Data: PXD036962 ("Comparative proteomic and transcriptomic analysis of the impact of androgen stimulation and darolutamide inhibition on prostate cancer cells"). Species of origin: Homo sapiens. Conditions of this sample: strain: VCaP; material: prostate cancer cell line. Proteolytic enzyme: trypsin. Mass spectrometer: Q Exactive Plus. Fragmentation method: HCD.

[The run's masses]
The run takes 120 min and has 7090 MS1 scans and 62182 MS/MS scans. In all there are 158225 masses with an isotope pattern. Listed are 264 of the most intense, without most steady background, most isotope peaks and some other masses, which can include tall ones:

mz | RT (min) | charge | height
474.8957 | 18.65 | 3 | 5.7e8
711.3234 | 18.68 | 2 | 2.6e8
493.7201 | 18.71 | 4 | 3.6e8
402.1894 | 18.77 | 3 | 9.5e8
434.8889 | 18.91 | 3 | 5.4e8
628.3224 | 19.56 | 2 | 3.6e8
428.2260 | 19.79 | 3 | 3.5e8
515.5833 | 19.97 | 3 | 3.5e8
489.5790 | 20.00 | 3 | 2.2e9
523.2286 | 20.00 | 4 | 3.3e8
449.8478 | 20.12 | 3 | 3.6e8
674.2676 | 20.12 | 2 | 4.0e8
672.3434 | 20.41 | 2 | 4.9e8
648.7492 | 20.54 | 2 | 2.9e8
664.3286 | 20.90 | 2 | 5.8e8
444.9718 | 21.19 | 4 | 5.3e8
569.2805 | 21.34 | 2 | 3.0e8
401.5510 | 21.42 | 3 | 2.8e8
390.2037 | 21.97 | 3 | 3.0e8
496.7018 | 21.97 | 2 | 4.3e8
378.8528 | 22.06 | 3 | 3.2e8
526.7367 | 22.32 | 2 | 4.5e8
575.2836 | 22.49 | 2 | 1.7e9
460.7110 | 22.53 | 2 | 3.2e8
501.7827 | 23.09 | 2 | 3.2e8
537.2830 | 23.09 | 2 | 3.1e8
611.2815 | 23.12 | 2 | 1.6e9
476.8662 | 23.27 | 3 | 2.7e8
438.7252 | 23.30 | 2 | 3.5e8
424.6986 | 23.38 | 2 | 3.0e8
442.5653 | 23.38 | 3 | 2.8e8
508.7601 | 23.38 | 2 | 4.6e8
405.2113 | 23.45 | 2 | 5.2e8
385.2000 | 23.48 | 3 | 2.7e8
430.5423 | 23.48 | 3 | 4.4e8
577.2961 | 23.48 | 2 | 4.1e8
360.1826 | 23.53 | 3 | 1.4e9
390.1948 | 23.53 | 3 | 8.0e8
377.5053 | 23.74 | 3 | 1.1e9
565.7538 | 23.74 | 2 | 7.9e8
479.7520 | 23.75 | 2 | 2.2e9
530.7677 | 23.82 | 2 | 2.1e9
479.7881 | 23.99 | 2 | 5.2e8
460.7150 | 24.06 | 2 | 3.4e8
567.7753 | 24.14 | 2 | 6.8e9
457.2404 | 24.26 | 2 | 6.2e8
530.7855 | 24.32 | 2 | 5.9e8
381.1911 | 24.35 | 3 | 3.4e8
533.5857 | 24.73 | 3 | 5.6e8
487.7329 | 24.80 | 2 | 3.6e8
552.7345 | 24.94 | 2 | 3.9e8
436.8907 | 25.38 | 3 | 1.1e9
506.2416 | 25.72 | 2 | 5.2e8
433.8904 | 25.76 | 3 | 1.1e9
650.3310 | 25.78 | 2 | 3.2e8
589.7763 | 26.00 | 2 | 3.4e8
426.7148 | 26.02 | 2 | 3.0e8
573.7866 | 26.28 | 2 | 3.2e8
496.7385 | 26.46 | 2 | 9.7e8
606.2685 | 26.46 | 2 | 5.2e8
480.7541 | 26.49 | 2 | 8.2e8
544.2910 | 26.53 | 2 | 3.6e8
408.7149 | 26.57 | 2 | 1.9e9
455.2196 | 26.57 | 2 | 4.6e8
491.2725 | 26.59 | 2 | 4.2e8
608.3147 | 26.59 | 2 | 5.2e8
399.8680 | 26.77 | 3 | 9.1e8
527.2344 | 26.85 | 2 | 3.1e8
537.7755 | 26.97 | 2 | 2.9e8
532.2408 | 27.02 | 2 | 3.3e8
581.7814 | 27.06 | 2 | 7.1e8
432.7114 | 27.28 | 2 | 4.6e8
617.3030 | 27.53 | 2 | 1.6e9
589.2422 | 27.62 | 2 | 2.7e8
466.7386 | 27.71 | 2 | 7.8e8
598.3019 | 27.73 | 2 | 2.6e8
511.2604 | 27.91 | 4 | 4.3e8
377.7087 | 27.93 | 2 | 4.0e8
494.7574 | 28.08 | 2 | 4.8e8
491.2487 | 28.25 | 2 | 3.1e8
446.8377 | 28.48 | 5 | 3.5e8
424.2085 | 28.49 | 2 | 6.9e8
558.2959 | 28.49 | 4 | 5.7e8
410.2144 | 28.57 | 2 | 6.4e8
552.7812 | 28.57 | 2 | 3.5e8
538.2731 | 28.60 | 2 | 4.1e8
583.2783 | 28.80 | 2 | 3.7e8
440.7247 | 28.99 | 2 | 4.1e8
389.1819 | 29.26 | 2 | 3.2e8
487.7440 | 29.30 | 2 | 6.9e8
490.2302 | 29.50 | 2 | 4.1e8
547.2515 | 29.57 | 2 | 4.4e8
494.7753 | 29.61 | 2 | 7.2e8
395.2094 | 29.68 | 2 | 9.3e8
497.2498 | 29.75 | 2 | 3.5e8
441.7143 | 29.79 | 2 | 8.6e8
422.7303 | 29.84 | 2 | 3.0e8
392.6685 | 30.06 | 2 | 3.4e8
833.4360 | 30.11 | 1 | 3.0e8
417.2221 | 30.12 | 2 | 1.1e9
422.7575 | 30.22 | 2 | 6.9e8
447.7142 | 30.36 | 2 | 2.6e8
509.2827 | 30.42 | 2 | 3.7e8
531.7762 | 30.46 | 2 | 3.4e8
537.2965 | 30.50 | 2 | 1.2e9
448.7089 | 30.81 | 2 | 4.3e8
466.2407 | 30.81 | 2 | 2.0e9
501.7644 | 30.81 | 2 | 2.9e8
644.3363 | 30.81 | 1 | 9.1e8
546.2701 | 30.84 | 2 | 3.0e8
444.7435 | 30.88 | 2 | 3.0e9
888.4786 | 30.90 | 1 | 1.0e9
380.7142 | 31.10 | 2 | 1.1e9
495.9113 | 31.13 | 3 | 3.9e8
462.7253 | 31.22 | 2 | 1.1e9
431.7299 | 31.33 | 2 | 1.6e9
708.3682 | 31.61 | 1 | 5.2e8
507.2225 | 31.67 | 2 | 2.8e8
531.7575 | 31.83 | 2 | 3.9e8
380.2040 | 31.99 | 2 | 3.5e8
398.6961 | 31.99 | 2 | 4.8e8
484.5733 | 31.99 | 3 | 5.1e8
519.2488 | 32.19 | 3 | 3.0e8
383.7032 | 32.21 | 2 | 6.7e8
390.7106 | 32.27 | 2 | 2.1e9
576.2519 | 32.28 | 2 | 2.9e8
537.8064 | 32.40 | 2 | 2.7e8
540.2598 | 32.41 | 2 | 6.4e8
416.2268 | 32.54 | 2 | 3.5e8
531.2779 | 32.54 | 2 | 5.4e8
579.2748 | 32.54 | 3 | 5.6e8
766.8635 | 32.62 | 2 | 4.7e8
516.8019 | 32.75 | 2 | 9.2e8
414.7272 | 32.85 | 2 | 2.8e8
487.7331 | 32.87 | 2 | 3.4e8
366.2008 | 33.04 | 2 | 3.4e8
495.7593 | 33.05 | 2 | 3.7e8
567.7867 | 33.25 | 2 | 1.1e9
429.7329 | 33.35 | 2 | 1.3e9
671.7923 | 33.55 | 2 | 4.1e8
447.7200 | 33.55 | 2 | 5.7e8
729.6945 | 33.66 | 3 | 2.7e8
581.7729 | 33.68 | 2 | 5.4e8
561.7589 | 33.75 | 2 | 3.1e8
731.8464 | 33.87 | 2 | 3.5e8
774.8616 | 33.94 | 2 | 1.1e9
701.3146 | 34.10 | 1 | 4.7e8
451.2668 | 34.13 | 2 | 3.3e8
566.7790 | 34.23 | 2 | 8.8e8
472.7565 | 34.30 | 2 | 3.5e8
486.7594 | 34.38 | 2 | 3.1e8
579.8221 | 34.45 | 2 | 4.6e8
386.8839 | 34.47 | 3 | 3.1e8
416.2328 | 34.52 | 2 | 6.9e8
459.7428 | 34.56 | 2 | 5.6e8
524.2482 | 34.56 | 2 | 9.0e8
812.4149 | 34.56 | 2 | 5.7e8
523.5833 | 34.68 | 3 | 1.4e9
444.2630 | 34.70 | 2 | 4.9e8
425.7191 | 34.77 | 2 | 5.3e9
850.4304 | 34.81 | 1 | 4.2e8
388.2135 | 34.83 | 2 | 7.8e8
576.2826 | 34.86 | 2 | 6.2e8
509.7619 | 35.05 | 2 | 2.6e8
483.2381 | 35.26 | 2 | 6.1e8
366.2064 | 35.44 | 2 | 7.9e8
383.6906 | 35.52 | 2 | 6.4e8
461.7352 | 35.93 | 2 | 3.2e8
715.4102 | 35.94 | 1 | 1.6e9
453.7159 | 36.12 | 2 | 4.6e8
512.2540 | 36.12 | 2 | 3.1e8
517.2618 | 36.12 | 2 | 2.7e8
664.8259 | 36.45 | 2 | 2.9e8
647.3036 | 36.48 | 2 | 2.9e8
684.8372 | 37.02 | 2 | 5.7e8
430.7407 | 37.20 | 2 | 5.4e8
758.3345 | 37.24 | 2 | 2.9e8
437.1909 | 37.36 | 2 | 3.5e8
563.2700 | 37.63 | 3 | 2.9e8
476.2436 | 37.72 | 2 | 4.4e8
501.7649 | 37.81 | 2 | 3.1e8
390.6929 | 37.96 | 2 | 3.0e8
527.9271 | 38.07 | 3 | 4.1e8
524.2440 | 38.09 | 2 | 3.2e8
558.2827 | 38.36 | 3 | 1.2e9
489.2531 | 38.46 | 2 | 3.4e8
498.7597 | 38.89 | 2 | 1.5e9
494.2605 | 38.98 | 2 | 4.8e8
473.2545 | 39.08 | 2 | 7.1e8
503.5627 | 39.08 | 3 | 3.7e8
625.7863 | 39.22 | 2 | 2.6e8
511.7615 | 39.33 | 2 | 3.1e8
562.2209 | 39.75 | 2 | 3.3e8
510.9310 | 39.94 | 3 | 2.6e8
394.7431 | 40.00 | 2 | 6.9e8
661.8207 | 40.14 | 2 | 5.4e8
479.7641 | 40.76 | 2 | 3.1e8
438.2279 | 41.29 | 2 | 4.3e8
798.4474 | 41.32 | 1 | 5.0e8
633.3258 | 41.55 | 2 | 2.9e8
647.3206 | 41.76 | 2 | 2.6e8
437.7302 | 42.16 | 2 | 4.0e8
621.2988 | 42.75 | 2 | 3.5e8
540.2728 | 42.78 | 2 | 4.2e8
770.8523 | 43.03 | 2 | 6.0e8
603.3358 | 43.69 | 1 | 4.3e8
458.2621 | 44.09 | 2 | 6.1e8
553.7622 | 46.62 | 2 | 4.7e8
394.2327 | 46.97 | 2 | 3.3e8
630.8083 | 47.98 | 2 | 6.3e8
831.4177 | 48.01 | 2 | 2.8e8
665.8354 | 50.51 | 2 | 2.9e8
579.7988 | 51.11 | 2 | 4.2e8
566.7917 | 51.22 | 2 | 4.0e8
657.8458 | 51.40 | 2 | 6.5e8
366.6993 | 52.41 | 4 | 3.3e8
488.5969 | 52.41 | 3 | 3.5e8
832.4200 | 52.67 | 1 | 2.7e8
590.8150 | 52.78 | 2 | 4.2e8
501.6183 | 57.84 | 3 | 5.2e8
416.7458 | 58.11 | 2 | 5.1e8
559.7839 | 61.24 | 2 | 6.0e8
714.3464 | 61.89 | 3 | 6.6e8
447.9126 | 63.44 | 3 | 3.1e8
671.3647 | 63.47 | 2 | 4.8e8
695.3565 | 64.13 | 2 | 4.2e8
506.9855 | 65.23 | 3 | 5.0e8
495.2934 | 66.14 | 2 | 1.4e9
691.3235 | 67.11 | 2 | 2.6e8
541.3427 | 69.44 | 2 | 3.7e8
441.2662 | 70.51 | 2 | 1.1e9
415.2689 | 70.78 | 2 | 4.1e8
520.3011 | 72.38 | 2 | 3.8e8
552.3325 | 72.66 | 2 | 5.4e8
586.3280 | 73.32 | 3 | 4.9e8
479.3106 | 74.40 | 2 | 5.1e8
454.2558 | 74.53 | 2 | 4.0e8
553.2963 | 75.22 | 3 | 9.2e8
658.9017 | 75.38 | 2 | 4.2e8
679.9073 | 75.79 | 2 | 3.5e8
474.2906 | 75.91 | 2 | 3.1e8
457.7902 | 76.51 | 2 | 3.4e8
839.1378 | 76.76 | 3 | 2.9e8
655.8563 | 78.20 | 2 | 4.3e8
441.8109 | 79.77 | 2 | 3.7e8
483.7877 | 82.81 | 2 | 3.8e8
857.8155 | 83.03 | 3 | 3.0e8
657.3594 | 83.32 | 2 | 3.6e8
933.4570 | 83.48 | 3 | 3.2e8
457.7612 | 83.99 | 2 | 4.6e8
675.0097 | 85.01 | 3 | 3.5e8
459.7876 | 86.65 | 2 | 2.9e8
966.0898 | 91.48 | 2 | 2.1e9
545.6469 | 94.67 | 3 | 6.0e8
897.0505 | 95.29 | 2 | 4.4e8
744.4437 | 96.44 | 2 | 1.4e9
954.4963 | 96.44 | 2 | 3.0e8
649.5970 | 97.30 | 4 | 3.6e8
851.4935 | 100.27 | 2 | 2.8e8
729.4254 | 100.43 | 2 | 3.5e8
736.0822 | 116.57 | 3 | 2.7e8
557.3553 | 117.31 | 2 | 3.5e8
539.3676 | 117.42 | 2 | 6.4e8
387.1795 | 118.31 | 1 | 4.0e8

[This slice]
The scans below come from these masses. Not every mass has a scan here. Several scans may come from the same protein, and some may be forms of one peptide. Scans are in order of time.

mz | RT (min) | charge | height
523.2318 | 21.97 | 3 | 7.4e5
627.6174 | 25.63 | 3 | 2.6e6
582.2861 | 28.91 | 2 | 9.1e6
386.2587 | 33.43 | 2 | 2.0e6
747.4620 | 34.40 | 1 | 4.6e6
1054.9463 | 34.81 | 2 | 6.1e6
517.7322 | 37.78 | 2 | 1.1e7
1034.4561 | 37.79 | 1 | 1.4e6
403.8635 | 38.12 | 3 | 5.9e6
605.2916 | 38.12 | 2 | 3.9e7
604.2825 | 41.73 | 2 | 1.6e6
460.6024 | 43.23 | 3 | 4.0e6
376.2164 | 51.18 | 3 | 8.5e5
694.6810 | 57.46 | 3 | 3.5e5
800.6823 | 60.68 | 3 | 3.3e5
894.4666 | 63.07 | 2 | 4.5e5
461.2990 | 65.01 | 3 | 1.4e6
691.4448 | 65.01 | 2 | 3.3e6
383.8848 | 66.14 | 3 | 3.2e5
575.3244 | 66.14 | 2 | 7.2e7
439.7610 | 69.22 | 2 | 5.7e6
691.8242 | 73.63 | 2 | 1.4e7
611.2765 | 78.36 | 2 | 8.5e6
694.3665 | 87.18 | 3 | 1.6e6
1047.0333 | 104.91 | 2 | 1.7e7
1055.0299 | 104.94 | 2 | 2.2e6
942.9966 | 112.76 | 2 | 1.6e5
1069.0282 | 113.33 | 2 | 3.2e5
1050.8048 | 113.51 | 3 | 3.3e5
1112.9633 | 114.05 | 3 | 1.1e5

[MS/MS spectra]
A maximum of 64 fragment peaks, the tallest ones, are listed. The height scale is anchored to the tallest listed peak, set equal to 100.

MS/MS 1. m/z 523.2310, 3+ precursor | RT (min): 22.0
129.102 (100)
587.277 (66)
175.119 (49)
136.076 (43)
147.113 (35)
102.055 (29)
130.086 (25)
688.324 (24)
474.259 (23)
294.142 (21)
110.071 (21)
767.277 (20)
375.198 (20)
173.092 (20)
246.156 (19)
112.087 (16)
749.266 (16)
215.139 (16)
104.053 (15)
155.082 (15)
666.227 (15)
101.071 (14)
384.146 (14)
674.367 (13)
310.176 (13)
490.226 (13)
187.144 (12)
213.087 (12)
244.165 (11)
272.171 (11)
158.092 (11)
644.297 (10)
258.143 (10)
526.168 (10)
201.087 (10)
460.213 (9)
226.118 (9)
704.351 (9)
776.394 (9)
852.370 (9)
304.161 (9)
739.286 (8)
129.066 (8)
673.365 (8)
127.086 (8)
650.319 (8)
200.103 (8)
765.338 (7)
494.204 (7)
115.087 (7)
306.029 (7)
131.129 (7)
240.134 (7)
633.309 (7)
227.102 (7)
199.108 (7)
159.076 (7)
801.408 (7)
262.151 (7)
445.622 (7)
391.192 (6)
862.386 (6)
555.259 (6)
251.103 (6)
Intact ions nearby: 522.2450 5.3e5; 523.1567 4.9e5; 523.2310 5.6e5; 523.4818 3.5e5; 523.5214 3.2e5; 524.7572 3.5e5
Assignments:
m/z 175.119: y1 +R
m/z 246.156: y2 +A
m/z 375.198: y3 +E
m/z 158.092: y1-NH3
m/z 101.071: Q immonium
m/z 102.055: E immonium
m/z 104.053: M immonium
m/z 112.087: R-NH3 immonium
Proposed peptide: VEQTETPEM(ox)MEAR as its M+1 isotope (0.40) or VEQTETPEMM(ox)EAR as its M+1 isotope (0.25) or other (0.35)
The peaks do not settle the modification site.

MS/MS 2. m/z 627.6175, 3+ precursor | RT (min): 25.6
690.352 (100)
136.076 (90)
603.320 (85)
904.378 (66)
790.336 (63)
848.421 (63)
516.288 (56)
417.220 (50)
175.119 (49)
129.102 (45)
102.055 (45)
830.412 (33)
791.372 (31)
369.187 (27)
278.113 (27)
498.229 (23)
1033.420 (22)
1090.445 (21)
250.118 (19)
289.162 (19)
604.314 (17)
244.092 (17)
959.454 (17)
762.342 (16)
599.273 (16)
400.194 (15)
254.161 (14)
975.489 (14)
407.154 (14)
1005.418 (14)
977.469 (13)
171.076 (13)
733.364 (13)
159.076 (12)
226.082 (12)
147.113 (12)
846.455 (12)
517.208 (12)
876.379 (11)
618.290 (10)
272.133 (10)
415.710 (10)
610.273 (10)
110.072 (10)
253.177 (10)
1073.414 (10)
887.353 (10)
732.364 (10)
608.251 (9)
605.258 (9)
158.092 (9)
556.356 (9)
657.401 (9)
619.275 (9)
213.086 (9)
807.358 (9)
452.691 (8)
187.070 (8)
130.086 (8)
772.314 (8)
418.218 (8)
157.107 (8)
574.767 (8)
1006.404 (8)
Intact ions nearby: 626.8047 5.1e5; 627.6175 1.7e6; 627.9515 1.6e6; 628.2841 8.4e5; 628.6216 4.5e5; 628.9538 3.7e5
Assignments:
m/z 175.119: y1 +R
m/z 289.162: y2 +N
m/z 417.220: y3 +Q
m/z 516.288: y4 +V
m/z 603.320: y5 +S
m/z 690.352: y6 +S
m/z 848.421: y8 +GT
m/z 977.469: y9 +E
m/z 254.161: b2 +RP
m/z 369.187: b3 +D
m/z 498.229: b4 +E
m/z 790.336: b6 +EY
m/z 904.378: b7 +N
m/z 452.691: b7²⁺
m/z 1033.420: b8 +E
m/z 1090.445: b9 +G
m/z 157.107: y1-H2O
m/z 158.092: y1-NH3
m/z 272.133: y2-NH3
m/z 400.194: y3-NH3
m/z 830.412: y8-H2O
m/z 415.710: y8-H2O²⁺
m/z 959.454: y9-H2O
m/z 619.275: y11-NH3²⁺
m/z 887.353: b7-NH3
m/z 1073.414: b9-NH3
m/z 762.342: a6
m/z 876.379: a7
m/z 159.076: internal GT
m/z 187.070: internal EG
m/z 213.086: internal PD
m/z 226.082: internal NE-H2O
m/z 244.092: internal NE
m/z 250.118: internal YN-CO
m/z 278.113: internal YN
m/z 407.154: internal EYN
m/z 102.055: E immonium
m/z 136.076: Y immonium
Proposed peptide: RPDEEYNEGTSSVQNR (0.99)

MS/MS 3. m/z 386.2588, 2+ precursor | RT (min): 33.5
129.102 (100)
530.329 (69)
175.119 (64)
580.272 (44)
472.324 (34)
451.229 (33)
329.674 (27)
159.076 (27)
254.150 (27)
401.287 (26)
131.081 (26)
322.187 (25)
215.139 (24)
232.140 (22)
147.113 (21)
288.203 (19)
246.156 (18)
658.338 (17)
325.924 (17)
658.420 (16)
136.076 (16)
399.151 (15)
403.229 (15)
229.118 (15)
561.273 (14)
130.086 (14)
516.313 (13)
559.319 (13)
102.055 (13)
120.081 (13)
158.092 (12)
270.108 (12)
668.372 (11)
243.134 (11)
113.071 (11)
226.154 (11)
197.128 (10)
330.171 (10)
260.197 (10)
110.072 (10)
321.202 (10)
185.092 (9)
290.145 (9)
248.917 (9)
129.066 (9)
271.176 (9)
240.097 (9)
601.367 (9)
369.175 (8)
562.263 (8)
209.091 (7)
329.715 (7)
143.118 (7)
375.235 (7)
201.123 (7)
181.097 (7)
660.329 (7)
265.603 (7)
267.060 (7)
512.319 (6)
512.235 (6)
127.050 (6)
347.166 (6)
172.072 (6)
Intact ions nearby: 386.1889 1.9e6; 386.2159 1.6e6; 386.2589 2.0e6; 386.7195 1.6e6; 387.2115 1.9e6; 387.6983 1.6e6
Assignments: no ion series assigned
Proposed peptide: none found

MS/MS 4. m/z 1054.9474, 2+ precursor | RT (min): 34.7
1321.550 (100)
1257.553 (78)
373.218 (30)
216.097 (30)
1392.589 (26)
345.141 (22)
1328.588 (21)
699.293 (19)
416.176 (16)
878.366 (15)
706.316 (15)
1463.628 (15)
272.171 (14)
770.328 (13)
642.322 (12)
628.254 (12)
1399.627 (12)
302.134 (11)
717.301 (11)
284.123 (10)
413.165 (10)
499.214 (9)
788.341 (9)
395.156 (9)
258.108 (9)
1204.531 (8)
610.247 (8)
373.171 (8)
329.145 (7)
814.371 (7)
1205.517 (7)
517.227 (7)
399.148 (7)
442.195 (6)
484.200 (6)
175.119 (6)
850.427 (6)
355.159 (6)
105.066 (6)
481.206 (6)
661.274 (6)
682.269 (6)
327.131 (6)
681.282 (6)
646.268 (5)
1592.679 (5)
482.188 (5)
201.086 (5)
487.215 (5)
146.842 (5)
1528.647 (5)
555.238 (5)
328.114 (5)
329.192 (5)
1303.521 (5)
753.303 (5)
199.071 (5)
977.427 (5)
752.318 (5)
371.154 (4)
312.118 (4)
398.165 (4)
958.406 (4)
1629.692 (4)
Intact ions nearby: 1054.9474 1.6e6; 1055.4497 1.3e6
Assignments:
m/z 175.119: y1 +R
m/z 272.171: y2 +P
m/z 373.218: y3 +T
m/z 706.316: y6 +M(ox)AD
m/z 878.366: y8 +GD
m/z 977.427: y9 +V
m/z 1321.550: y12 +PSC(cam)
m/z 661.274: y12²⁺
m/z 1392.589: y13 +A
m/z 1463.628: y14 +A
m/z 1592.679: y15 +E
m/z 216.097: b2 +SQ
m/z 345.141: b3 +E
m/z 416.176: b4 +A
m/z 517.227: b5 +T
m/z 646.268: b6 +E
m/z 717.301: b7 +A
m/z 788.341: b8 +A
m/z 642.322: y6-CH4SO
m/z 814.371: y8-CH4SO
m/z 1257.553: y12-CH4SO
m/z 1303.521: y12-H2O
m/z 1328.588: y13-CH4SO
m/z 1399.627: y14-CH4SO
m/z 199.071: b2-NH3
m/z 327.131: b3-H2O
m/z 328.114: b3-NH3
m/z 398.165: b4-H2O
m/z 399.148: b4-NH3
m/z 499.214: b5-H2O
m/z 628.254: b6-H2O
m/z 699.293: b7-H2O
m/z 770.328: b8-H2O
m/z 201.086: internal EA
m/z 258.108: internal QE
m/z 284.123: internal EAT-H2O
m/z 302.134: internal EAT
m/z 329.145: internal QEA
m/z 373.171: internal ATEA
Proposed peptide: SQEATEAAPSC(cam)VGDM(ox)ADTPR (0.99)

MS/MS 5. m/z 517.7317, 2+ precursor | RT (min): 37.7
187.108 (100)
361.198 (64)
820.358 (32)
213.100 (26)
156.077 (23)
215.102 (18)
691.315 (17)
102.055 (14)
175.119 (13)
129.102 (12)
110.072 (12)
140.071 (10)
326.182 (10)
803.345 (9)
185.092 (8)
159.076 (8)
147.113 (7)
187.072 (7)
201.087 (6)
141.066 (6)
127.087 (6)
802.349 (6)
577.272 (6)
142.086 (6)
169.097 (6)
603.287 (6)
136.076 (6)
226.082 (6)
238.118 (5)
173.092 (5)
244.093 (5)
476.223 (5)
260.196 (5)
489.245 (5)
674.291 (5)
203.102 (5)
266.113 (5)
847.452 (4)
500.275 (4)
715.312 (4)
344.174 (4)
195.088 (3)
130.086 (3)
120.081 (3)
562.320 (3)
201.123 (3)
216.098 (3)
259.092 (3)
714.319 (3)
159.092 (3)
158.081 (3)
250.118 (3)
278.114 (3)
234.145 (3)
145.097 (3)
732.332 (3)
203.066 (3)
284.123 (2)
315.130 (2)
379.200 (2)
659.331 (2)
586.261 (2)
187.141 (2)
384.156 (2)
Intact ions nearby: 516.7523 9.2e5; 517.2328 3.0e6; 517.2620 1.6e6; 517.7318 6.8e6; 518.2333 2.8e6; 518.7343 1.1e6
Assignments:
m/z 175.119: y1 +R
m/z 361.198: y2 +W
m/z 476.223: y3 +D
m/z 577.272: y4 +T
m/z 691.315: y5 +N
m/z 820.358: y6 +E
m/z 215.102: b2 +DV
m/z 344.174: y2-NH3
m/z 674.291: y5-NH3
m/z 802.349: y6-H2O
m/z 187.108: a2
m/z 216.098: internal NT
m/z 226.082: internal EN-H2O
m/z 244.093: internal EN
m/z 102.055: E immonium
m/z 159.092: W immonium
Proposed peptide: DVENTDWR (0.99)

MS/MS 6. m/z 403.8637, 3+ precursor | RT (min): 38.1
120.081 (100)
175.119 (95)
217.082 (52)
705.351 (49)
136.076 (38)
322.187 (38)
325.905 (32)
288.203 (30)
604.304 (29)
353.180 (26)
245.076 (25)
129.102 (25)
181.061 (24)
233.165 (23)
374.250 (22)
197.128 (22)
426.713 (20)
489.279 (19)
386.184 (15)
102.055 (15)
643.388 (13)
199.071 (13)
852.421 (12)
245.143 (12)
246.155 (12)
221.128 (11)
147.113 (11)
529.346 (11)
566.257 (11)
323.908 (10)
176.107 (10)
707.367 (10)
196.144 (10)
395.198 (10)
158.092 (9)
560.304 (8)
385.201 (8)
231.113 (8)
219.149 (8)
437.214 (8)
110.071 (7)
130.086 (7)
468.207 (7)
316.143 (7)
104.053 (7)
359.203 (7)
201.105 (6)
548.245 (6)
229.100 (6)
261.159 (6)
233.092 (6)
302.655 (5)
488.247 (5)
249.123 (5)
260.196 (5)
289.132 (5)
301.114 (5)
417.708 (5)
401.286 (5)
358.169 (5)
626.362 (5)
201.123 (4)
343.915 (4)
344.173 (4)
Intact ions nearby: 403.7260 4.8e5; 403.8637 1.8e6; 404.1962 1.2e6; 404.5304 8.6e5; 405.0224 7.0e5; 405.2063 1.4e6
Assignments:
m/z 175.119: y1 +R
m/z 246.155: y2 +A
m/z 374.250: y3 +K
m/z 489.279: y4 +D
m/z 245.143: y4²⁺
m/z 604.304: y5 +D
m/z 302.655: y5²⁺
m/z 705.351: y6 +T
m/z 353.180: y6²⁺
m/z 852.421: y7 +F
m/z 426.713: y7²⁺
m/z 245.076: b2 +DE
m/z 158.092: y1-NH3
m/z 344.173: y6-H2O²⁺
m/z 417.708: y7-H2O²⁺
m/z 217.082: a2
m/z 221.128: internal FT-CO
m/z 231.113: internal FT-H2O
m/z 233.165: internal LF-CO
m/z 249.123: internal FT
m/z 261.159: internal LF
m/z 102.055: E immonium
m/z 120.081: F immonium
Proposed peptide: DELFTDDKAR (0.99)

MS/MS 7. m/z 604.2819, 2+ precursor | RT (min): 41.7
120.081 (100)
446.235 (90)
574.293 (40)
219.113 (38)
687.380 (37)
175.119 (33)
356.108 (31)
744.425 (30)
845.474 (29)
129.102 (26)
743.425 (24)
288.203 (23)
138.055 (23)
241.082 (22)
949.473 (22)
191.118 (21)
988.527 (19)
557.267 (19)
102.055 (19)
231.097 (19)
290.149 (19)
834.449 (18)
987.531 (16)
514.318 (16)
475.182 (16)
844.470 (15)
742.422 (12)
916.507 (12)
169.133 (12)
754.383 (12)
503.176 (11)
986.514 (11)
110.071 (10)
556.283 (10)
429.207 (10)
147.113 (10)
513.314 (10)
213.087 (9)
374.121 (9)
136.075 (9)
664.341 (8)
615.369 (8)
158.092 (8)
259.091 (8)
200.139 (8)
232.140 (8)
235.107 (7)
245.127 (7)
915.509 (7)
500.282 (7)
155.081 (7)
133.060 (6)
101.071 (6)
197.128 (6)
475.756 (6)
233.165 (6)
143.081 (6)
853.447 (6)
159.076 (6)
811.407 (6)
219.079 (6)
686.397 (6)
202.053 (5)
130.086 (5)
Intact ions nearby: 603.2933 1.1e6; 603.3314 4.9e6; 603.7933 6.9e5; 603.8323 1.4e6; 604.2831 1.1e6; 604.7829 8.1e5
Assignments:
m/z 175.119: y1 +R
m/z 446.235: y4 +PSS
m/z 574.293: y5 +Q
m/z 687.380: y6 +I
m/z 834.449: y7 +F
m/z 949.473: y8 +D
m/z 259.091: b2 +EE
m/z 374.121: b3 +D
m/z 158.092: y1-NH3
m/z 245.127: y2-NH3
m/z 429.207: y4-NH3
m/z 556.283: y5-H2O
m/z 557.267: y5-NH3
m/z 241.082: b2-H2O
m/z 356.108: b3-H2O
m/z 503.176: b4-H2O
m/z 102.055: a1
m/z 231.097: a2
m/z 101.071: Q immonium
m/z 120.081: F immonium
Proposed peptide: EEDFIQPSSR (0.99)

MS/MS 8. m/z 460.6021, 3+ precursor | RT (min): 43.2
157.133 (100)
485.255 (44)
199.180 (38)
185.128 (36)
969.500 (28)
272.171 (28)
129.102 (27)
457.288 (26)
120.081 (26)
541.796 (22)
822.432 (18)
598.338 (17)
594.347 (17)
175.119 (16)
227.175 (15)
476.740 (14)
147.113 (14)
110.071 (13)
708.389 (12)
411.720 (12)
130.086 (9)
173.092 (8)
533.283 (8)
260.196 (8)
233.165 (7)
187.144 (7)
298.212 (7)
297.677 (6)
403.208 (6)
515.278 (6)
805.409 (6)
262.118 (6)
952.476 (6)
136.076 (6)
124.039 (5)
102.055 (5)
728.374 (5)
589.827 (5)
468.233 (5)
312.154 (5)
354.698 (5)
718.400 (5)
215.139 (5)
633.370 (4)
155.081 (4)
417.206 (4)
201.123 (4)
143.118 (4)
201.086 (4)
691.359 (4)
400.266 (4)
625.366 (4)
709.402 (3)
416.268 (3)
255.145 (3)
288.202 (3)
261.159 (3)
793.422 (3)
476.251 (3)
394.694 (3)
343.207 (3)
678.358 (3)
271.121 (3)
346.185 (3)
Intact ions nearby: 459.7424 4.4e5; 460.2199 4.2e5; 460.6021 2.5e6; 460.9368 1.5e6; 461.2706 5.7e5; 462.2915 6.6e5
Assignments:
m/z 175.119: y1 +R
m/z 272.171: y2 +P
m/z 400.266: y3 +K
m/z 457.288: y4 +G
m/z 594.347: y5 +H
m/z 297.677: y5²⁺
m/z 708.389: y6 +N
m/z 354.698: y6²⁺
m/z 822.432: y7 +N
m/z 411.720: y7²⁺
m/z 969.500: y8 +F
m/z 485.255: y8²⁺
m/z 541.796: y9²⁺ +I
m/z 598.338: y10²⁺ +L
m/z 185.128: b2 +AI
m/z 298.212: b3 +L
m/z 255.145: y2-NH3
m/z 691.359: y6-NH3
m/z 346.185: y6-NH3²⁺
m/z 805.409: y7-NH3
m/z 403.208: y7-NH3²⁺
m/z 952.476: y8-NH3
m/z 476.740: y8-NH3²⁺
m/z 533.283: y9-NH3²⁺
m/z 589.827: y10-NH3²⁺
m/z 157.133: a2
m/z 199.180: internal IL-CO
m/z 227.175: internal IL
m/z 233.165: internal IF-CO
m/z 261.159: internal IF
m/z 262.118: internal FN
m/z 110.071: H immonium
m/z 120.081: F immonium
Proposed peptide: AILIFNNHGKPR (0.99)

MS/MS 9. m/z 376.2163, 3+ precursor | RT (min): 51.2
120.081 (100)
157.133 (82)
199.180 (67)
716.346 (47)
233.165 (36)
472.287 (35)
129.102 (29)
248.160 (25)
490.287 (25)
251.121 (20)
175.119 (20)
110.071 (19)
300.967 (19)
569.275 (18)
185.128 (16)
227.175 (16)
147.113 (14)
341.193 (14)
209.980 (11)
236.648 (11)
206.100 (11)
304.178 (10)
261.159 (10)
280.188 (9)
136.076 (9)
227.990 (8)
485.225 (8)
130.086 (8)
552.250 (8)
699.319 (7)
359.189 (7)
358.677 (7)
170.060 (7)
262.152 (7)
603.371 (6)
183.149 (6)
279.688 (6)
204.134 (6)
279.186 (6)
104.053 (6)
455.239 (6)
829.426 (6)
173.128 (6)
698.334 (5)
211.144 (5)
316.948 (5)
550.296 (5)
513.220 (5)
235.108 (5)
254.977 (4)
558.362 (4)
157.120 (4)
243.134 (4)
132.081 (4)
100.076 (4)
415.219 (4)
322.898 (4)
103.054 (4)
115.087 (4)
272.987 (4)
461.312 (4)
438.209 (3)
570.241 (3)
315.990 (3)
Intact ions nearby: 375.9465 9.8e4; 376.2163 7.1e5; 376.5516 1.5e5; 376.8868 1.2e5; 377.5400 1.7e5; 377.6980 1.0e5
Compared with scan 8, this peptide measures about 253.16 Da lighter. Recurring here: that scan's b2. Shifted by that mass: scan 8's y3 to 147.113 (y1 here), y4 to 204.134 (y2 here), y5 to 341.193 (y3 here), y6 to 455.239 (y4 here), y7 to 569.275 (y5 here).
Assignments:
m/z 147.113: y1 +K
m/z 204.134: y2 +G
m/z 341.193: y3 +H
m/z 455.239: y4 +N
m/z 569.275: y5 +N
m/z 716.346: y6 +F
m/z 358.677: y6²⁺
m/z 829.426: y7 +I
m/z 415.219: y7²⁺
m/z 185.128: b2 +AI
m/z 558.362: b5 +LIF
m/z 129.102: y1-H2O
m/z 130.086: y1-NH3
m/z 438.209: y4-NH3
m/z 552.250: y5-NH3
m/z 699.319: y6-NH3
m/z 157.133: a2
m/z 199.180: internal IL-CO
m/z 227.175: internal IL
m/z 233.165: internal IF-CO
m/z 261.159: internal IF
m/z 513.220: internal FNNH
m/z 110.071: H immonium
m/z 120.081: F immonium
Proposed peptide: AILIFNNHGK (0.99)

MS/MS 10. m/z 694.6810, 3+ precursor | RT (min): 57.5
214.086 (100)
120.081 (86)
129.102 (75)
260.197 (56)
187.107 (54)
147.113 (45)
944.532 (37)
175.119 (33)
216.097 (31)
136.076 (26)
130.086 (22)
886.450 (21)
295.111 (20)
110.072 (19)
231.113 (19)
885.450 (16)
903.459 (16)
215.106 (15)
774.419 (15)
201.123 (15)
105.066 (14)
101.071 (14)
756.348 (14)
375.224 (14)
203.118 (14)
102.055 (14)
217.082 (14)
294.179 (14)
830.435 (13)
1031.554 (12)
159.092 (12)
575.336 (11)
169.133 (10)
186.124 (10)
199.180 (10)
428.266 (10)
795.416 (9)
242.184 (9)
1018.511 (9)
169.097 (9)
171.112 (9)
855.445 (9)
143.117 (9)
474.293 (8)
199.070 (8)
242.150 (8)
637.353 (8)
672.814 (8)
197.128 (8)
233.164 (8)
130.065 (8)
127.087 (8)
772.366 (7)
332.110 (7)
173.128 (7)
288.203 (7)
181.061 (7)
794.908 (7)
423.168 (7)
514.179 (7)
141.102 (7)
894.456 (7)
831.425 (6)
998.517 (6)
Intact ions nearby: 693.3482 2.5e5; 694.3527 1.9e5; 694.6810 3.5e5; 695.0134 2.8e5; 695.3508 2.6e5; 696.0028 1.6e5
Assignments:
m/z 147.113: y1 +K
m/z 260.197: y2 +L
m/z 375.224: y3 +D
m/z 474.293: y4 +V
m/z 637.353: y5 +Y
m/z 774.419: y6 +H
m/z 903.459: y7 +E
m/z 1031.554: y8 +K
m/z 794.908: y13²⁺
m/z 830.435: y14²⁺ +A
m/z 894.456: y15²⁺ +Q
m/z 295.111: b2 +FM(ox)
m/z 423.168: b3 +Q
m/z 129.102: y1-H2O
m/z 130.086: y1-NH3
m/z 242.184: y2-H2O
m/z 885.450: y7-H2O
m/z 231.113: b2-CH4SO
m/z 332.110: internal SED
m/z 101.071: Q immonium
m/z 102.055: E immonium
m/z 110.072: H immonium
m/z 120.081: F immonium
m/z 136.076: Y immonium
m/z 795.416: y13²⁺ iso1
Proposed peptide: FM(ox)QASEDLLKEHYVDLK (0.99)

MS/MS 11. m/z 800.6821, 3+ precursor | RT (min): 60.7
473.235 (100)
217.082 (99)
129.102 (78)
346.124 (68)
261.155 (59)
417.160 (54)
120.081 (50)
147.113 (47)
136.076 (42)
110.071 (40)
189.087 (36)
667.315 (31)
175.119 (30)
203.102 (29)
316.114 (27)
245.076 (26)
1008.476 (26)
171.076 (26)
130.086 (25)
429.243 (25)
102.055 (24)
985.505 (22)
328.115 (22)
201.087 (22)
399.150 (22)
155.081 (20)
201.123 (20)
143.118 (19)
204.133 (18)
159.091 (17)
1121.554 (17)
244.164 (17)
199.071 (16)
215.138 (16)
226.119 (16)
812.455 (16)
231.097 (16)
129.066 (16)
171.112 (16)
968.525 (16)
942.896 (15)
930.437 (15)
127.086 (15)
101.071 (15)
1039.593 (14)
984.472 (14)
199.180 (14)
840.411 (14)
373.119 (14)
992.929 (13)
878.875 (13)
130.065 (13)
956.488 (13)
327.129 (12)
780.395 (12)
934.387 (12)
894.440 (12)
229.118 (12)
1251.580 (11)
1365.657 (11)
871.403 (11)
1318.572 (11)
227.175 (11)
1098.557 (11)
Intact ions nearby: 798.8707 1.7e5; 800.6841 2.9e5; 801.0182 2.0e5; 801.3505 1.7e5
Assignments:
m/z 147.113: y1 +K
m/z 261.155: y2 +N
m/z 473.235: y4 +PD
m/z 667.315: y6 +GH
m/z 780.395: y7 +L
m/z 894.440: y8 +N
m/z 1008.476: y9 +N
m/z 1121.554: y10 +L
m/z 942.896: y16²⁺
m/z 217.082: b2 +TD
m/z 346.124: b3 +E
m/z 417.160: b4 +A
m/z 129.102: y1-H2O
m/z 130.086: y1-NH3
m/z 934.387: y16-NH3²⁺
m/z 199.071: b2-H2O
m/z 328.115: b3-H2O
m/z 399.150: b4-H2O
m/z 189.087: a2
m/z 143.118: internal AV-CO
m/z 171.112: internal AV
m/z 201.087: internal EA
m/z 201.123: internal VE-CO
m/z 203.102: internal TE-CO
m/z 229.118: internal VE
m/z 231.097: internal TE
m/z 245.076: internal DE
m/z 316.114: internal DEA
m/z 327.129: internal PDN
m/z 102.055: E immonium
m/z 110.071: H immonium
Proposed peptide: TDEAVEC(cam)TEDELNNLGHPDNK (0.99)

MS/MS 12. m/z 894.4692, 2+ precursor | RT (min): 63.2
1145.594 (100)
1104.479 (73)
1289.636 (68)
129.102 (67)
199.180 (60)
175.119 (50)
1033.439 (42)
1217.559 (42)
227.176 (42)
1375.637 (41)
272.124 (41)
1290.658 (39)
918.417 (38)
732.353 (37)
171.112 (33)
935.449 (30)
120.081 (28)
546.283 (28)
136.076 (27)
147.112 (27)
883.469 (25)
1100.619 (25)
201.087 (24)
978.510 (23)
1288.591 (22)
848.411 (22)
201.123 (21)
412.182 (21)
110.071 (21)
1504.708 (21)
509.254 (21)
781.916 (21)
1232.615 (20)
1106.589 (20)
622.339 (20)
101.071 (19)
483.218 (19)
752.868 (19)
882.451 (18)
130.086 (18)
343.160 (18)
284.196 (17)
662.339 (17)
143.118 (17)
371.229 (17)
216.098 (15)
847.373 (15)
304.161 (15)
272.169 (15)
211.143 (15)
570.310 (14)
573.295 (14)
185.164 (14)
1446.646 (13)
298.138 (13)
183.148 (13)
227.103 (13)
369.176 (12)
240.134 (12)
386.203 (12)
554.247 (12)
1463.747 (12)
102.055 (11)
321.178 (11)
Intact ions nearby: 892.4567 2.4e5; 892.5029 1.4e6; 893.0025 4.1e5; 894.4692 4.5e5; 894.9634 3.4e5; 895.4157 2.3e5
Assignments:
m/z 175.119: y1 +R
m/z 662.339: y5
m/z 848.411: y6 +W
m/z 935.449: y7 +S
m/z 1145.594: y9 +PL
m/z 573.295: y9²⁺
m/z 1232.615: y10 +S
m/z 1289.636: y11 +G
m/z 1504.708: y13 +SQ
m/z 752.868: y13²⁺
m/z 171.112: b2 +GL
m/z 284.196: b3 +L
m/z 371.229: b4 +S
m/z 918.417: y7-NH3
m/z 143.118: a2
m/z 386.203: internal LSQG
m/z 101.071: Q immonium
m/z 102.055: E immonium
Proposed peptide: GLLSQGSPLSWEETKR (0.99)

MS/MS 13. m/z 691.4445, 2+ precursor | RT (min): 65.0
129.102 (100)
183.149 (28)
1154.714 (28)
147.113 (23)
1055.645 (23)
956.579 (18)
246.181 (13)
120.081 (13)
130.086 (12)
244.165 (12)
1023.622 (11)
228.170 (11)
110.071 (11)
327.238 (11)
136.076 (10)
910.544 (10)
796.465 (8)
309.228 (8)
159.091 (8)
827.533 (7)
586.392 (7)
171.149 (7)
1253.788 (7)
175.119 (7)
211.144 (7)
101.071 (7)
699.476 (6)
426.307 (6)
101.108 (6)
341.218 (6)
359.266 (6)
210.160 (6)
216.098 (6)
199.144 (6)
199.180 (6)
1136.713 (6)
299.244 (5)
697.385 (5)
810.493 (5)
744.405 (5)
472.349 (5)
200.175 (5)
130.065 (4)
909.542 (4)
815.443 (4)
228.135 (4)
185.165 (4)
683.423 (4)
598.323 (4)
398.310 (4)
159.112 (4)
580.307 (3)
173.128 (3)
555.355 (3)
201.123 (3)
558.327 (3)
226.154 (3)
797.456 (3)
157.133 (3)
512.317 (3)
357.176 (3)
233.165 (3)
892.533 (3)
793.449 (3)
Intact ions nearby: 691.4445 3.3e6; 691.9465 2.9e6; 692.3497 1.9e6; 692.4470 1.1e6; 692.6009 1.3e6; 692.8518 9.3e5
Assignments:
m/z 147.113: y1 +K
m/z 246.181: y2 +V
m/z 359.266: y3 +L
m/z 472.349: y4 +L
m/z 586.392: y5 +N
m/z 699.476: y6 +L
m/z 827.533: y7 +Q
m/z 956.579: y8 +E
m/z 1055.645: y9 +V
m/z 1154.714: y10 +V
m/z 1253.788: y11 +V
m/z 228.170: b2 +KV
m/z 327.238: b3 +V
m/z 426.307: b4 +V
m/z 555.355: b5 +E
m/z 910.544: b8 +QLN
m/z 1023.622: b9 +L
m/z 512.317: b9²⁺
m/z 1136.713: b10 +L
m/z 129.102: y1-H2O
m/z 130.086: y1-NH3
m/z 210.160: b2-H2O
m/z 211.144: b2-NH3
m/z 309.228: b3-H2O
m/z 892.533: b8-H2O
m/z 101.108: a1
m/z 200.175: a2
m/z 299.244: a3
m/z 398.310: a4
m/z 171.149: internal VV-CO
m/z 199.144: internal VV
m/z 228.135: internal LN
m/z 341.218: internal LNL
m/z 357.176: internal VEQ
m/z 101.071: Q immonium
Proposed peptide: KVVVEQLNLLVK (0.99)

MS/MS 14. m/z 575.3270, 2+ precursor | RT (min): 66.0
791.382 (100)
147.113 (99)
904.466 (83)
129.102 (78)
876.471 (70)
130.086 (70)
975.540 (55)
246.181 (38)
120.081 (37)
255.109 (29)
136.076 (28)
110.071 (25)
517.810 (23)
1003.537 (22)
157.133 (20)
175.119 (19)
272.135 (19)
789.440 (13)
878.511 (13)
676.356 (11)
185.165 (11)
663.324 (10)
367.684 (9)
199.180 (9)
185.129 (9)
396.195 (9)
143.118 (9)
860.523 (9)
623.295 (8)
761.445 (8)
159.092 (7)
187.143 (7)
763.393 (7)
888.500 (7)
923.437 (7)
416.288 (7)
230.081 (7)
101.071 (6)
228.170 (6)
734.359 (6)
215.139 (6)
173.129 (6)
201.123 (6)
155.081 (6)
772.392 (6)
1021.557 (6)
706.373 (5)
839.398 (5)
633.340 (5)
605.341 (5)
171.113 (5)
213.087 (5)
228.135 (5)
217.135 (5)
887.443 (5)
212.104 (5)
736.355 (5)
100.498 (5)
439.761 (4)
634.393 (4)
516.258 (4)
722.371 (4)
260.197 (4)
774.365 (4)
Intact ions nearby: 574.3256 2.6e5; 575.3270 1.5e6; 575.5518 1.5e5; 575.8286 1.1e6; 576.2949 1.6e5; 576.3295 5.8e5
Assignments:
m/z 147.113: y1 +K
m/z 246.181: y2 +V
m/z 416.288: y4 +GL
m/z 634.393: y6 +FA
m/z 878.511: y8 +PF
m/z 439.761: y8²⁺
m/z 517.810: y9²⁺ +R
m/z 272.135: b2 +DR
m/z 516.258: b4 +PF
m/z 663.324: b5 +F
m/z 734.359: b6 +A
m/z 367.684: b6²⁺
m/z 791.382: b7 +G
m/z 396.195: b7²⁺
m/z 904.466: b8 +L
m/z 1003.537: b9 +V
m/z 129.102: y1-H2O
m/z 130.086: y1-NH3
m/z 228.170: y2-H2O
m/z 255.109: b2-NH3
m/z 887.443: b8-NH3
m/z 763.393: a7
m/z 876.471: a8
m/z 975.540: a9
m/z 143.118: internal GL-CO
m/z 171.113: internal GL
m/z 633.340: internal PFFAGL
m/z 120.081: F immonium
Proposed peptide: DRPFFAGLVK (0.99)

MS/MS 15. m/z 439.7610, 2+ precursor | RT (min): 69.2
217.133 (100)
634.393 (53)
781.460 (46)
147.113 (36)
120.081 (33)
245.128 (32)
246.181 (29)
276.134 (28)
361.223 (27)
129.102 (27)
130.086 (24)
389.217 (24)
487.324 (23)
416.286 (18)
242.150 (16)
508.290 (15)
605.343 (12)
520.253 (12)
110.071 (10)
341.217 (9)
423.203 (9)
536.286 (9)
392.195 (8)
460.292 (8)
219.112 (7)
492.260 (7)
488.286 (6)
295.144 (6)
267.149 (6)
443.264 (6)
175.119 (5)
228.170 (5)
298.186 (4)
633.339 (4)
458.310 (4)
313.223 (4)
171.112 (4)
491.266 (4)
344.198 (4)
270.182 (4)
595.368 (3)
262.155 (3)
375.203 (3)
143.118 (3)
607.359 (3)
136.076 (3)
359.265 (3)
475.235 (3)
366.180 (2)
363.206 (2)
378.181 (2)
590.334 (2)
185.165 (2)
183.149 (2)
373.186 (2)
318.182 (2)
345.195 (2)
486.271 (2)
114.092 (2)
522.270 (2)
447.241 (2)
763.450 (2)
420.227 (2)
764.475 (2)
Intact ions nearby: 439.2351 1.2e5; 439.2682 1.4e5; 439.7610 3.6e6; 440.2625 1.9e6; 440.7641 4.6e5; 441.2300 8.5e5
Against scan 14, this peptide measures about 271.13 Da lighter. Recurring here: that scan's y1, y2, y4 and y6. Shifted by that mass: scan 14's b4 to 245.128 (b2 here), b5 to 392.195 (b3 here), b7 to 520.253 (b5 here), b8 to 633.339 (b6 here).
Assignments:
m/z 147.113: y1 +K
m/z 246.181: y2 +V
m/z 359.265: y3 +L
m/z 416.286: y4 +G
m/z 487.324: y5 +A
m/z 634.393: y6 +F
m/z 781.460: y7 +F
m/z 245.128: b2 +PF
m/z 392.195: b3 +F
m/z 520.253: b5 +AG
m/z 633.339: b6 +L
m/z 129.102: y1-H2O
m/z 130.086: y1-NH3
m/z 228.170: y2-H2O
m/z 217.133: a2
m/z 492.260: a5
m/z 605.343: a6
m/z 143.118: internal GL-CO
m/z 171.112: internal GL
m/z 219.112: internal FA
m/z 242.150: internal AGL
m/z 267.149: internal FF-CO
m/z 270.182: internal GLV
m/z 276.134: internal FAG
m/z 295.144: internal FF
m/z 341.217: internal AGLV
m/z 366.180: internal FFA
m/z 389.217: internal FAGL
m/z 423.203: internal FFAG
m/z 120.081: F immonium
Proposed peptide: PFFAGLVK (0.99)

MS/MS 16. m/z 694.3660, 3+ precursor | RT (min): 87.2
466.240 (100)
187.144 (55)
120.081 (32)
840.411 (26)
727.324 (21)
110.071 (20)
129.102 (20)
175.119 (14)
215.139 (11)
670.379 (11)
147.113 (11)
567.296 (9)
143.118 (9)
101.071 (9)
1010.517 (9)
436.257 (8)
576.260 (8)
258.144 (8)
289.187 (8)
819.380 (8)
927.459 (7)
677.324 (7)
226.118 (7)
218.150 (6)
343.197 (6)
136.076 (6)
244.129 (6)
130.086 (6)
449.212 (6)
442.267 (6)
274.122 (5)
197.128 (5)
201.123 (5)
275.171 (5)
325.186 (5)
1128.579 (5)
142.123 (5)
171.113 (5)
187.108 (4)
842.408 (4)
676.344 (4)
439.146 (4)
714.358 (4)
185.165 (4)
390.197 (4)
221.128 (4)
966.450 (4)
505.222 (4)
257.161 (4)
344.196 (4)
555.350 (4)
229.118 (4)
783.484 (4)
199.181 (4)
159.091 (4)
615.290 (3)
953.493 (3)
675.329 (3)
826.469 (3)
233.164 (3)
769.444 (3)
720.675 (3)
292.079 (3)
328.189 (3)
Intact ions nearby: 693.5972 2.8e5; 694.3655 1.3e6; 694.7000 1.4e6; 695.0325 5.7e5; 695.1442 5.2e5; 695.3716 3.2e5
Assignments:
m/z 147.113: y1 +K
m/z 218.150: y2 +A
m/z 289.187: y3 +A
m/z 436.257: y4 +F
m/z 567.296: y5 +M
m/z 727.324: y6 +C(cam)
m/z 840.411: y7 +L
m/z 953.493: y8 +I
m/z 1010.517: y9 +G
m/z 244.129: b2 +DK
m/z 343.197: b3 +V
m/z 442.267: b4 +V
m/z 555.350: b5 +L
m/z 670.379: b6 +D
m/z 769.444: b7 +V
m/z 826.469: b8 +G
m/z 1128.579: b12
m/z 129.102: y1-H2O
m/z 130.086: y1-NH3
m/z 201.123: y2-NH3
m/z 226.118: b2-H2O
m/z 325.186: b3-H2O
m/z 328.189: internal VLD
m/z 439.146: internal C(cam)MF
m/z 120.081: F immonium
Proposed peptide: DKVVLDVGSGTGILC(cam)MFAAK (0.99)

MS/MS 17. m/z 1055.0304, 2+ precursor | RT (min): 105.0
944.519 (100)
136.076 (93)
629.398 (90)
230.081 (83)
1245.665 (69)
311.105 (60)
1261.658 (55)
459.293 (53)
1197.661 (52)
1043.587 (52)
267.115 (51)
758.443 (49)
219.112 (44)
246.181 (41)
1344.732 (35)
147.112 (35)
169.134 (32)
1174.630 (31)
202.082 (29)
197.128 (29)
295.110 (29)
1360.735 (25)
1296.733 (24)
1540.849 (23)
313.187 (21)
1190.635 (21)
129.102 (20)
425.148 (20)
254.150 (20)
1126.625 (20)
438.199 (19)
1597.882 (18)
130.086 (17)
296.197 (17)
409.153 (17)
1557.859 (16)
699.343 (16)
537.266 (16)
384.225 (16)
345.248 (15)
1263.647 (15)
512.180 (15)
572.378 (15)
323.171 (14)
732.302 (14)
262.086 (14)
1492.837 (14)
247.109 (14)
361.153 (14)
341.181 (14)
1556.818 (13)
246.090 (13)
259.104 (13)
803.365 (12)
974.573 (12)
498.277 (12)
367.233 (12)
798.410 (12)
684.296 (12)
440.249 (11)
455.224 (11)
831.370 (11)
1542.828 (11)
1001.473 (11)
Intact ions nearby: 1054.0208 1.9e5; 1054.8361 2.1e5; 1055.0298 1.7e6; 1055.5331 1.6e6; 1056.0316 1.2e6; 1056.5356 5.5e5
Assignments:
m/z 147.112: y1 +K
m/z 246.181: y2 +V
m/z 345.248: y3 +V
m/z 459.293: y4 +N
m/z 572.378: y5 +L
m/z 629.398: y6 +G
m/z 758.443: y7 +E
m/z 944.519: y8 +W
m/z 1043.587: y9 +V
m/z 1174.630: y10 +M
m/z 1245.665: y11 +A
m/z 1344.732: y12 +V
m/z 1540.849: y14 +PV
m/z 1597.882: y15 +G
m/z 311.105: b2 +YM(ox)
m/z 425.148: b3 +N
m/z 512.180: b4 +S
m/z 129.102: y1-H2O
m/z 130.086: y1-NH3
m/z 247.109: b2-CH4SO
m/z 361.153: b3-CH4SO
m/z 169.134: internal PV-CO
m/z 197.128: internal PV
m/z 202.082: internal NS
m/z 254.150: internal GPV
m/z 259.104: internal NSG
m/z 262.086: internal M(ox)N
m/z 296.197: internal PVV
m/z 313.187: internal NVV
m/z 341.181: internal SGPV
m/z 367.233: internal PVVA
m/z 384.225: internal GLNV
m/z 498.277: internal PVVAM
m/z 136.076: Y immonium
Proposed peptide: YM(ox)NSGPVVAMVWEGLNVVK (0.99)

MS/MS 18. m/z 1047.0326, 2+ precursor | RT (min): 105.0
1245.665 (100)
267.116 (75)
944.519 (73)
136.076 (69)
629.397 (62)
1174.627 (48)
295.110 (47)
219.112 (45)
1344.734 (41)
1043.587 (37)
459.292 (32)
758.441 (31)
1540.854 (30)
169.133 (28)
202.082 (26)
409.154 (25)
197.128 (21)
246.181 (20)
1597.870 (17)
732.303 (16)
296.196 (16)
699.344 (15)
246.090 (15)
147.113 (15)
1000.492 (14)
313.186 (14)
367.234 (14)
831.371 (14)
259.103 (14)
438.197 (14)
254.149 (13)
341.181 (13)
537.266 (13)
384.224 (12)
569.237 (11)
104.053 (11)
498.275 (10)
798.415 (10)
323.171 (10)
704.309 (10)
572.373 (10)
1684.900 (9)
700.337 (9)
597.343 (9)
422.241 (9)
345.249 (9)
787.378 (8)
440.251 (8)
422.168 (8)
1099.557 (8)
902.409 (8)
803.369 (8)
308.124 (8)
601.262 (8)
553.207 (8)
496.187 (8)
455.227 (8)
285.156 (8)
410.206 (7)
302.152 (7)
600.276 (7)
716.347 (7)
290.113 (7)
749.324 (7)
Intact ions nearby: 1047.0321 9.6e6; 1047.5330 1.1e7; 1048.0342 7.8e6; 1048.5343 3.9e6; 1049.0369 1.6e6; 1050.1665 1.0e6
Relative to scan 17, this peptide measures about 16.00 Da lighter. Shared peaks include scan 17's y7, y8, y9, y10, y11, y12, y14 and y15. Moved by the same mass: that scan's b2 to 295.110, b3 to 409.154, b4 to 496.187.
Assignments:
m/z 147.113: y1 +K
m/z 246.181: y2 +V
m/z 345.249: y3 +V
m/z 459.292: y4 +N
m/z 572.373: y5 +L
m/z 629.397: y6 +G
m/z 758.441: y7 +E
m/z 944.519: y8 +W
m/z 1043.587: y9 +V
m/z 1174.627: y10 +M
m/z 1245.665: y11 +A
m/z 1344.734: y12 +V
m/z 1540.854: y14 +PV
m/z 1597.870: y15 +G
m/z 1684.900: y16 +S
m/z 295.110: b2 +YM
m/z 409.154: b3 +N
m/z 496.187: b4 +S
m/z 553.207: b5 +G
m/z 749.324: b7 +PV
m/z 732.303: b7-NH3
m/z 831.371: b8-NH3
m/z 902.409: b9-NH3
m/z 267.116: a2
m/z 169.133: internal PV-CO
m/z 197.128: internal PV
m/z 202.082: internal NS
m/z 246.090: internal MN
m/z 254.149: internal GPV
m/z 259.103: internal NSG
m/z 285.156: internal GLN
m/z 296.196: internal PVV
m/z 302.152: internal VAM
m/z 313.186: internal NVV
m/z 341.181: internal SGPV
m/z 367.234: internal PVVA
m/z 384.224: internal GLNV
m/z 498.275: internal PVVAM
m/z 597.343: internal PVVAMV
m/z 104.053: M immonium
m/z 136.076: Y immonium
Proposed peptide: YMNSGPVVAMVWEGLNVVK (0.99)

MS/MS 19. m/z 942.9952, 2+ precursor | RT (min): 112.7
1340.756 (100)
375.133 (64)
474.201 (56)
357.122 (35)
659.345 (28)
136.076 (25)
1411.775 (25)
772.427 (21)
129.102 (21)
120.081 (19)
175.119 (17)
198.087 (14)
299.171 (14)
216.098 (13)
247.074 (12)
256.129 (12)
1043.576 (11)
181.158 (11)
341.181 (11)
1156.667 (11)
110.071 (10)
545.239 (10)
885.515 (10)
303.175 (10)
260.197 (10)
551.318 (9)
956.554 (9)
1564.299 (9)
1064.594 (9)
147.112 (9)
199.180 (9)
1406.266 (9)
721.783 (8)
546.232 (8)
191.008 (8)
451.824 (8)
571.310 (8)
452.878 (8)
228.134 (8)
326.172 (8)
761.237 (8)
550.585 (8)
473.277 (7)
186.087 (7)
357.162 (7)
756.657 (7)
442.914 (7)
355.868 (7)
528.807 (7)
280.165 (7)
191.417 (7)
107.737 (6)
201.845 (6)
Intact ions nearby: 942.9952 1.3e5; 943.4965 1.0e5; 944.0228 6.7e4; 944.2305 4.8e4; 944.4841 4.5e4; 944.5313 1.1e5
Assignments:
m/z 175.119: y1 +R
m/z 303.175: y3 +GA
m/z 473.277: y5 +AV
m/z 659.345: y7 +GE
m/z 772.427: y8 +I
m/z 885.515: y9 +L
m/z 956.554: y10 +A
m/z 1043.576: y11 +S
m/z 1156.667: y12 +L
m/z 1340.756: y14 +PS
m/z 1411.775: y15 +A
m/z 247.074: b2 +(fo)-MS
m/z 375.133: b3 +Q
m/z 474.201: b4 +V
m/z 545.239: b5 +A
m/z 357.122: b3-H2O
m/z 198.087: internal SQ-H2O
m/z 216.098: internal SQ
m/z 228.134: internal QV
m/z 256.129: internal APS
m/z 299.171: internal QVA
Proposed peptide: (fo)-MSQVAPSLSALIGEAVGAR (0.90)

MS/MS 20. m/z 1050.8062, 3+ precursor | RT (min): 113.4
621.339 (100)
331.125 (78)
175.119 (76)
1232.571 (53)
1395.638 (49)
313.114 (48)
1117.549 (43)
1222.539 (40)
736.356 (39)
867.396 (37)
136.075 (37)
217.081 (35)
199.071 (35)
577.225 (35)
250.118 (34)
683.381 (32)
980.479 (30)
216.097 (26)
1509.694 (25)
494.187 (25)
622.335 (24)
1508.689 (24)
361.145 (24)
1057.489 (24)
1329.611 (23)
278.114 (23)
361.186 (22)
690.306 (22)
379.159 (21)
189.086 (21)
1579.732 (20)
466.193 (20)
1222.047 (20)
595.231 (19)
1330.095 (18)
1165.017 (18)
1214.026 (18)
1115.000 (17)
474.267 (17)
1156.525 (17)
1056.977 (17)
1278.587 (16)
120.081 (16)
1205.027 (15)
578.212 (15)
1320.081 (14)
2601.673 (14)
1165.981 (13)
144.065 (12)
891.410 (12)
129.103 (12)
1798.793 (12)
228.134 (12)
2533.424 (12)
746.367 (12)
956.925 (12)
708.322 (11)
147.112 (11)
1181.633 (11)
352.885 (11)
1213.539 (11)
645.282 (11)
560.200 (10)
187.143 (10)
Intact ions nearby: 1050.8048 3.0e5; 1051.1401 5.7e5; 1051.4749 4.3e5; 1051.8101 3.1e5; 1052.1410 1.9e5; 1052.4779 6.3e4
Assignments:
m/z 175.119: y1 +R
m/z 361.186: y3 +AD
m/z 474.267: y4 +L
m/z 621.339: y5 +F
m/z 736.356: y6 +D
m/z 867.396: y7 +M
m/z 980.479: y8 +L
m/z 1117.549: y9 +H
m/z 1232.571: y10 +D
m/z 1395.638: y11 +Y
m/z 1579.732: y13 +AL
m/z 956.925: y15²⁺ +DW(diox)
m/z 1056.977: y17²⁺ +SL
m/z 1165.017: y19²⁺ +TD
m/z 1222.047: y20²⁺ +N
m/z 1278.587: y21²⁺ +L
m/z 217.081: b2 +DT
m/z 331.125: b3 +N
m/z 494.187: b4 +Y
m/z 595.231: b5 +T
m/z 708.322: b6 +L
m/z 1156.525: y19-NH3²⁺
m/z 1213.539: y20-NH3²⁺
m/z 1509.694: y25-NH3²⁺
m/z 199.071: b2-H2O
m/z 313.114: b3-H2O
m/z 577.225: b5-H2O
m/z 578.212: b5-NH3
m/z 690.306: b6-H2O
m/z 189.086: a2
m/z 466.193: a4
m/z 216.097: internal TN
m/z 228.134: internal LN
m/z 250.118: internal NY-CO
m/z 278.114: internal NY
m/z 379.159: internal TNY
m/z 120.081: F immonium
m/z 136.075: Y immonium
m/z 1222.539: y20²⁺ iso1
Proposed peptide: DTNYTLNTDSLDW(diox)ALYDHLMDFLADR (0.85) or other (0.15)

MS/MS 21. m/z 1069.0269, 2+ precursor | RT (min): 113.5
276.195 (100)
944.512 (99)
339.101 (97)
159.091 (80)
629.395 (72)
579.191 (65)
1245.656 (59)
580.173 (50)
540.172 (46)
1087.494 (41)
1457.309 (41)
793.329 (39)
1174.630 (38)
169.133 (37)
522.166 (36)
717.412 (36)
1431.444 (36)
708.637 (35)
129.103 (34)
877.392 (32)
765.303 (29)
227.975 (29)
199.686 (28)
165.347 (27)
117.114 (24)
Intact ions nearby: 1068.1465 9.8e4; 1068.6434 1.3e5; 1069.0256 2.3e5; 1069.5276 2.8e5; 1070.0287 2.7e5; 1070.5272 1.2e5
Assignments:
m/z 629.395: y6
m/z 944.512: y8 +WE
m/z 1174.630: y10 +MV
m/z 1245.656: y11 +A
m/z 339.101: b2 +(fo)-YM(ox)
m/z 540.172: b4 +NS
m/z 129.103: y1-H2O
m/z 522.166: b4-H2O
m/z 579.191: b5-H2O
m/z 580.173: b5-NH3
m/z 159.091: W immonium
Proposed peptide: (fo)-YM(ox)NSGPVVAMVWEGLNVVK (0.40) or other (0.60)

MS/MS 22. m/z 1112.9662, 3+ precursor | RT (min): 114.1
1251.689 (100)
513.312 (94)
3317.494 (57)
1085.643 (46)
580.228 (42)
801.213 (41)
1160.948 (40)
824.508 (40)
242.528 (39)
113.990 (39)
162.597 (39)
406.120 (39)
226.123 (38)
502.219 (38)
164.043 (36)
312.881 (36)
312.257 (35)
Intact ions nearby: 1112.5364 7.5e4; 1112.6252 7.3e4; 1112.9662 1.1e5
Assignments:
m/z 513.312: y4
m/z 824.508: y7 +TPI
m/z 1251.689: y11
Proposed peptide: VLALDSASILLMVQGTVIASTPTTQTPIPLQR as its M+2 isotope (0.60) or other (0.40)

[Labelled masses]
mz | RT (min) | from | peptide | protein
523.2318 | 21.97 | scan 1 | VEQTETPEM(ox)MEAR as its M+1 isotope (only a guess) | MSH6, if the peptide is right
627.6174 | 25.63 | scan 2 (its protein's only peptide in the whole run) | RPDEEYNEGTSSVQNR | ZNF654 (rests on one peptide)
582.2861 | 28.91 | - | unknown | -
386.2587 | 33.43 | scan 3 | unknown | -
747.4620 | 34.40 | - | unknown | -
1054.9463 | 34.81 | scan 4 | SQEATEAAPSC(cam)VGDM(ox)ADTPR | SEPTIN9
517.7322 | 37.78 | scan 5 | DVENTDWR | SPINT1
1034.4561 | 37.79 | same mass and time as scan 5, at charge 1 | DVENTDWR | SPINT1
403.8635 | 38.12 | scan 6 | DELFTDDKAR | CPT2
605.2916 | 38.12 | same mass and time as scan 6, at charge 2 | DELFTDDKAR | CPT2
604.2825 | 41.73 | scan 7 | EEDFIQPSSR | PTK2B
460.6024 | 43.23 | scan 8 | AILIFNNHGKPR | AP3S1
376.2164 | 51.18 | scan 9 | AILIFNNHGK | AP3S1
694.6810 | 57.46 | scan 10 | FM(ox)QASEDLLKEHYVDLK | NME2 (or a close relative)
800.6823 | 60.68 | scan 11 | TDEAVEC(cam)TEDELNNLGHPDNK | MALT1
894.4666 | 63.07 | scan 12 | GLLSQGSPLSWEETKR | GCLC
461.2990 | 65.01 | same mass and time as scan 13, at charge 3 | KVVVEQLNLLVK | MPI
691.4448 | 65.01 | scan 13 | KVVVEQLNLLVK | MPI
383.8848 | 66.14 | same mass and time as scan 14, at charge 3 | DRPFFAGLVK | NME2 (or a close relative)
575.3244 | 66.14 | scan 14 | DRPFFAGLVK | NME2 (or a close relative)
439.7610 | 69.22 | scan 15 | PFFAGLVK | NME2 (or a close relative)
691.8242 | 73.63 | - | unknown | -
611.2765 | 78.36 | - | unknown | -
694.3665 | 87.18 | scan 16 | DKVVLDVGSGTGILC(cam)MFAAK | PRMT1
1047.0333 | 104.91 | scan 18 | YMNSGPVVAMVWEGLNVVK | NME2 (or a close relative)
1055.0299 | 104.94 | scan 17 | YM(ox)NSGPVVAMVWEGLNVVK | NME2 (or a close relative)
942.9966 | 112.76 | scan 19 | (fo)-MSQVAPSLSALIGEAVGAR | NOP56
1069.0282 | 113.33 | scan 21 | (fo)-YM(ox)NSGPVVAMVWEGLNVVK (only a guess) | NME2 (or a close relative), if the peptide is right
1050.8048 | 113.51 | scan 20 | DTNYTLNTDSLDW(diox)ALYDHLMDFLADR | C1QBP
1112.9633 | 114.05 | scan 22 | VLALDSASILLMVQGTVIASTPTTQTPIPLQR as its M+2 isotope (uncertain) | MPI, if the peptide is right

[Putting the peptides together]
- Scans 8 and 9: 2 peptides of AP-3 complex subunit sigma-1 (AP3S1, Q92572). These scans cover residues 4-15 of its 193 residues.
- Scans 10, 14, 15, 17 and 18: 4 peptides of Isoform 3 of Nucleoside diphosphate kinase B (NME2, P22392-2). These scans cover residues 40-66 and 182-200 of its 267 residues. Each could also come from a close relative. Scan 21 may belong here too.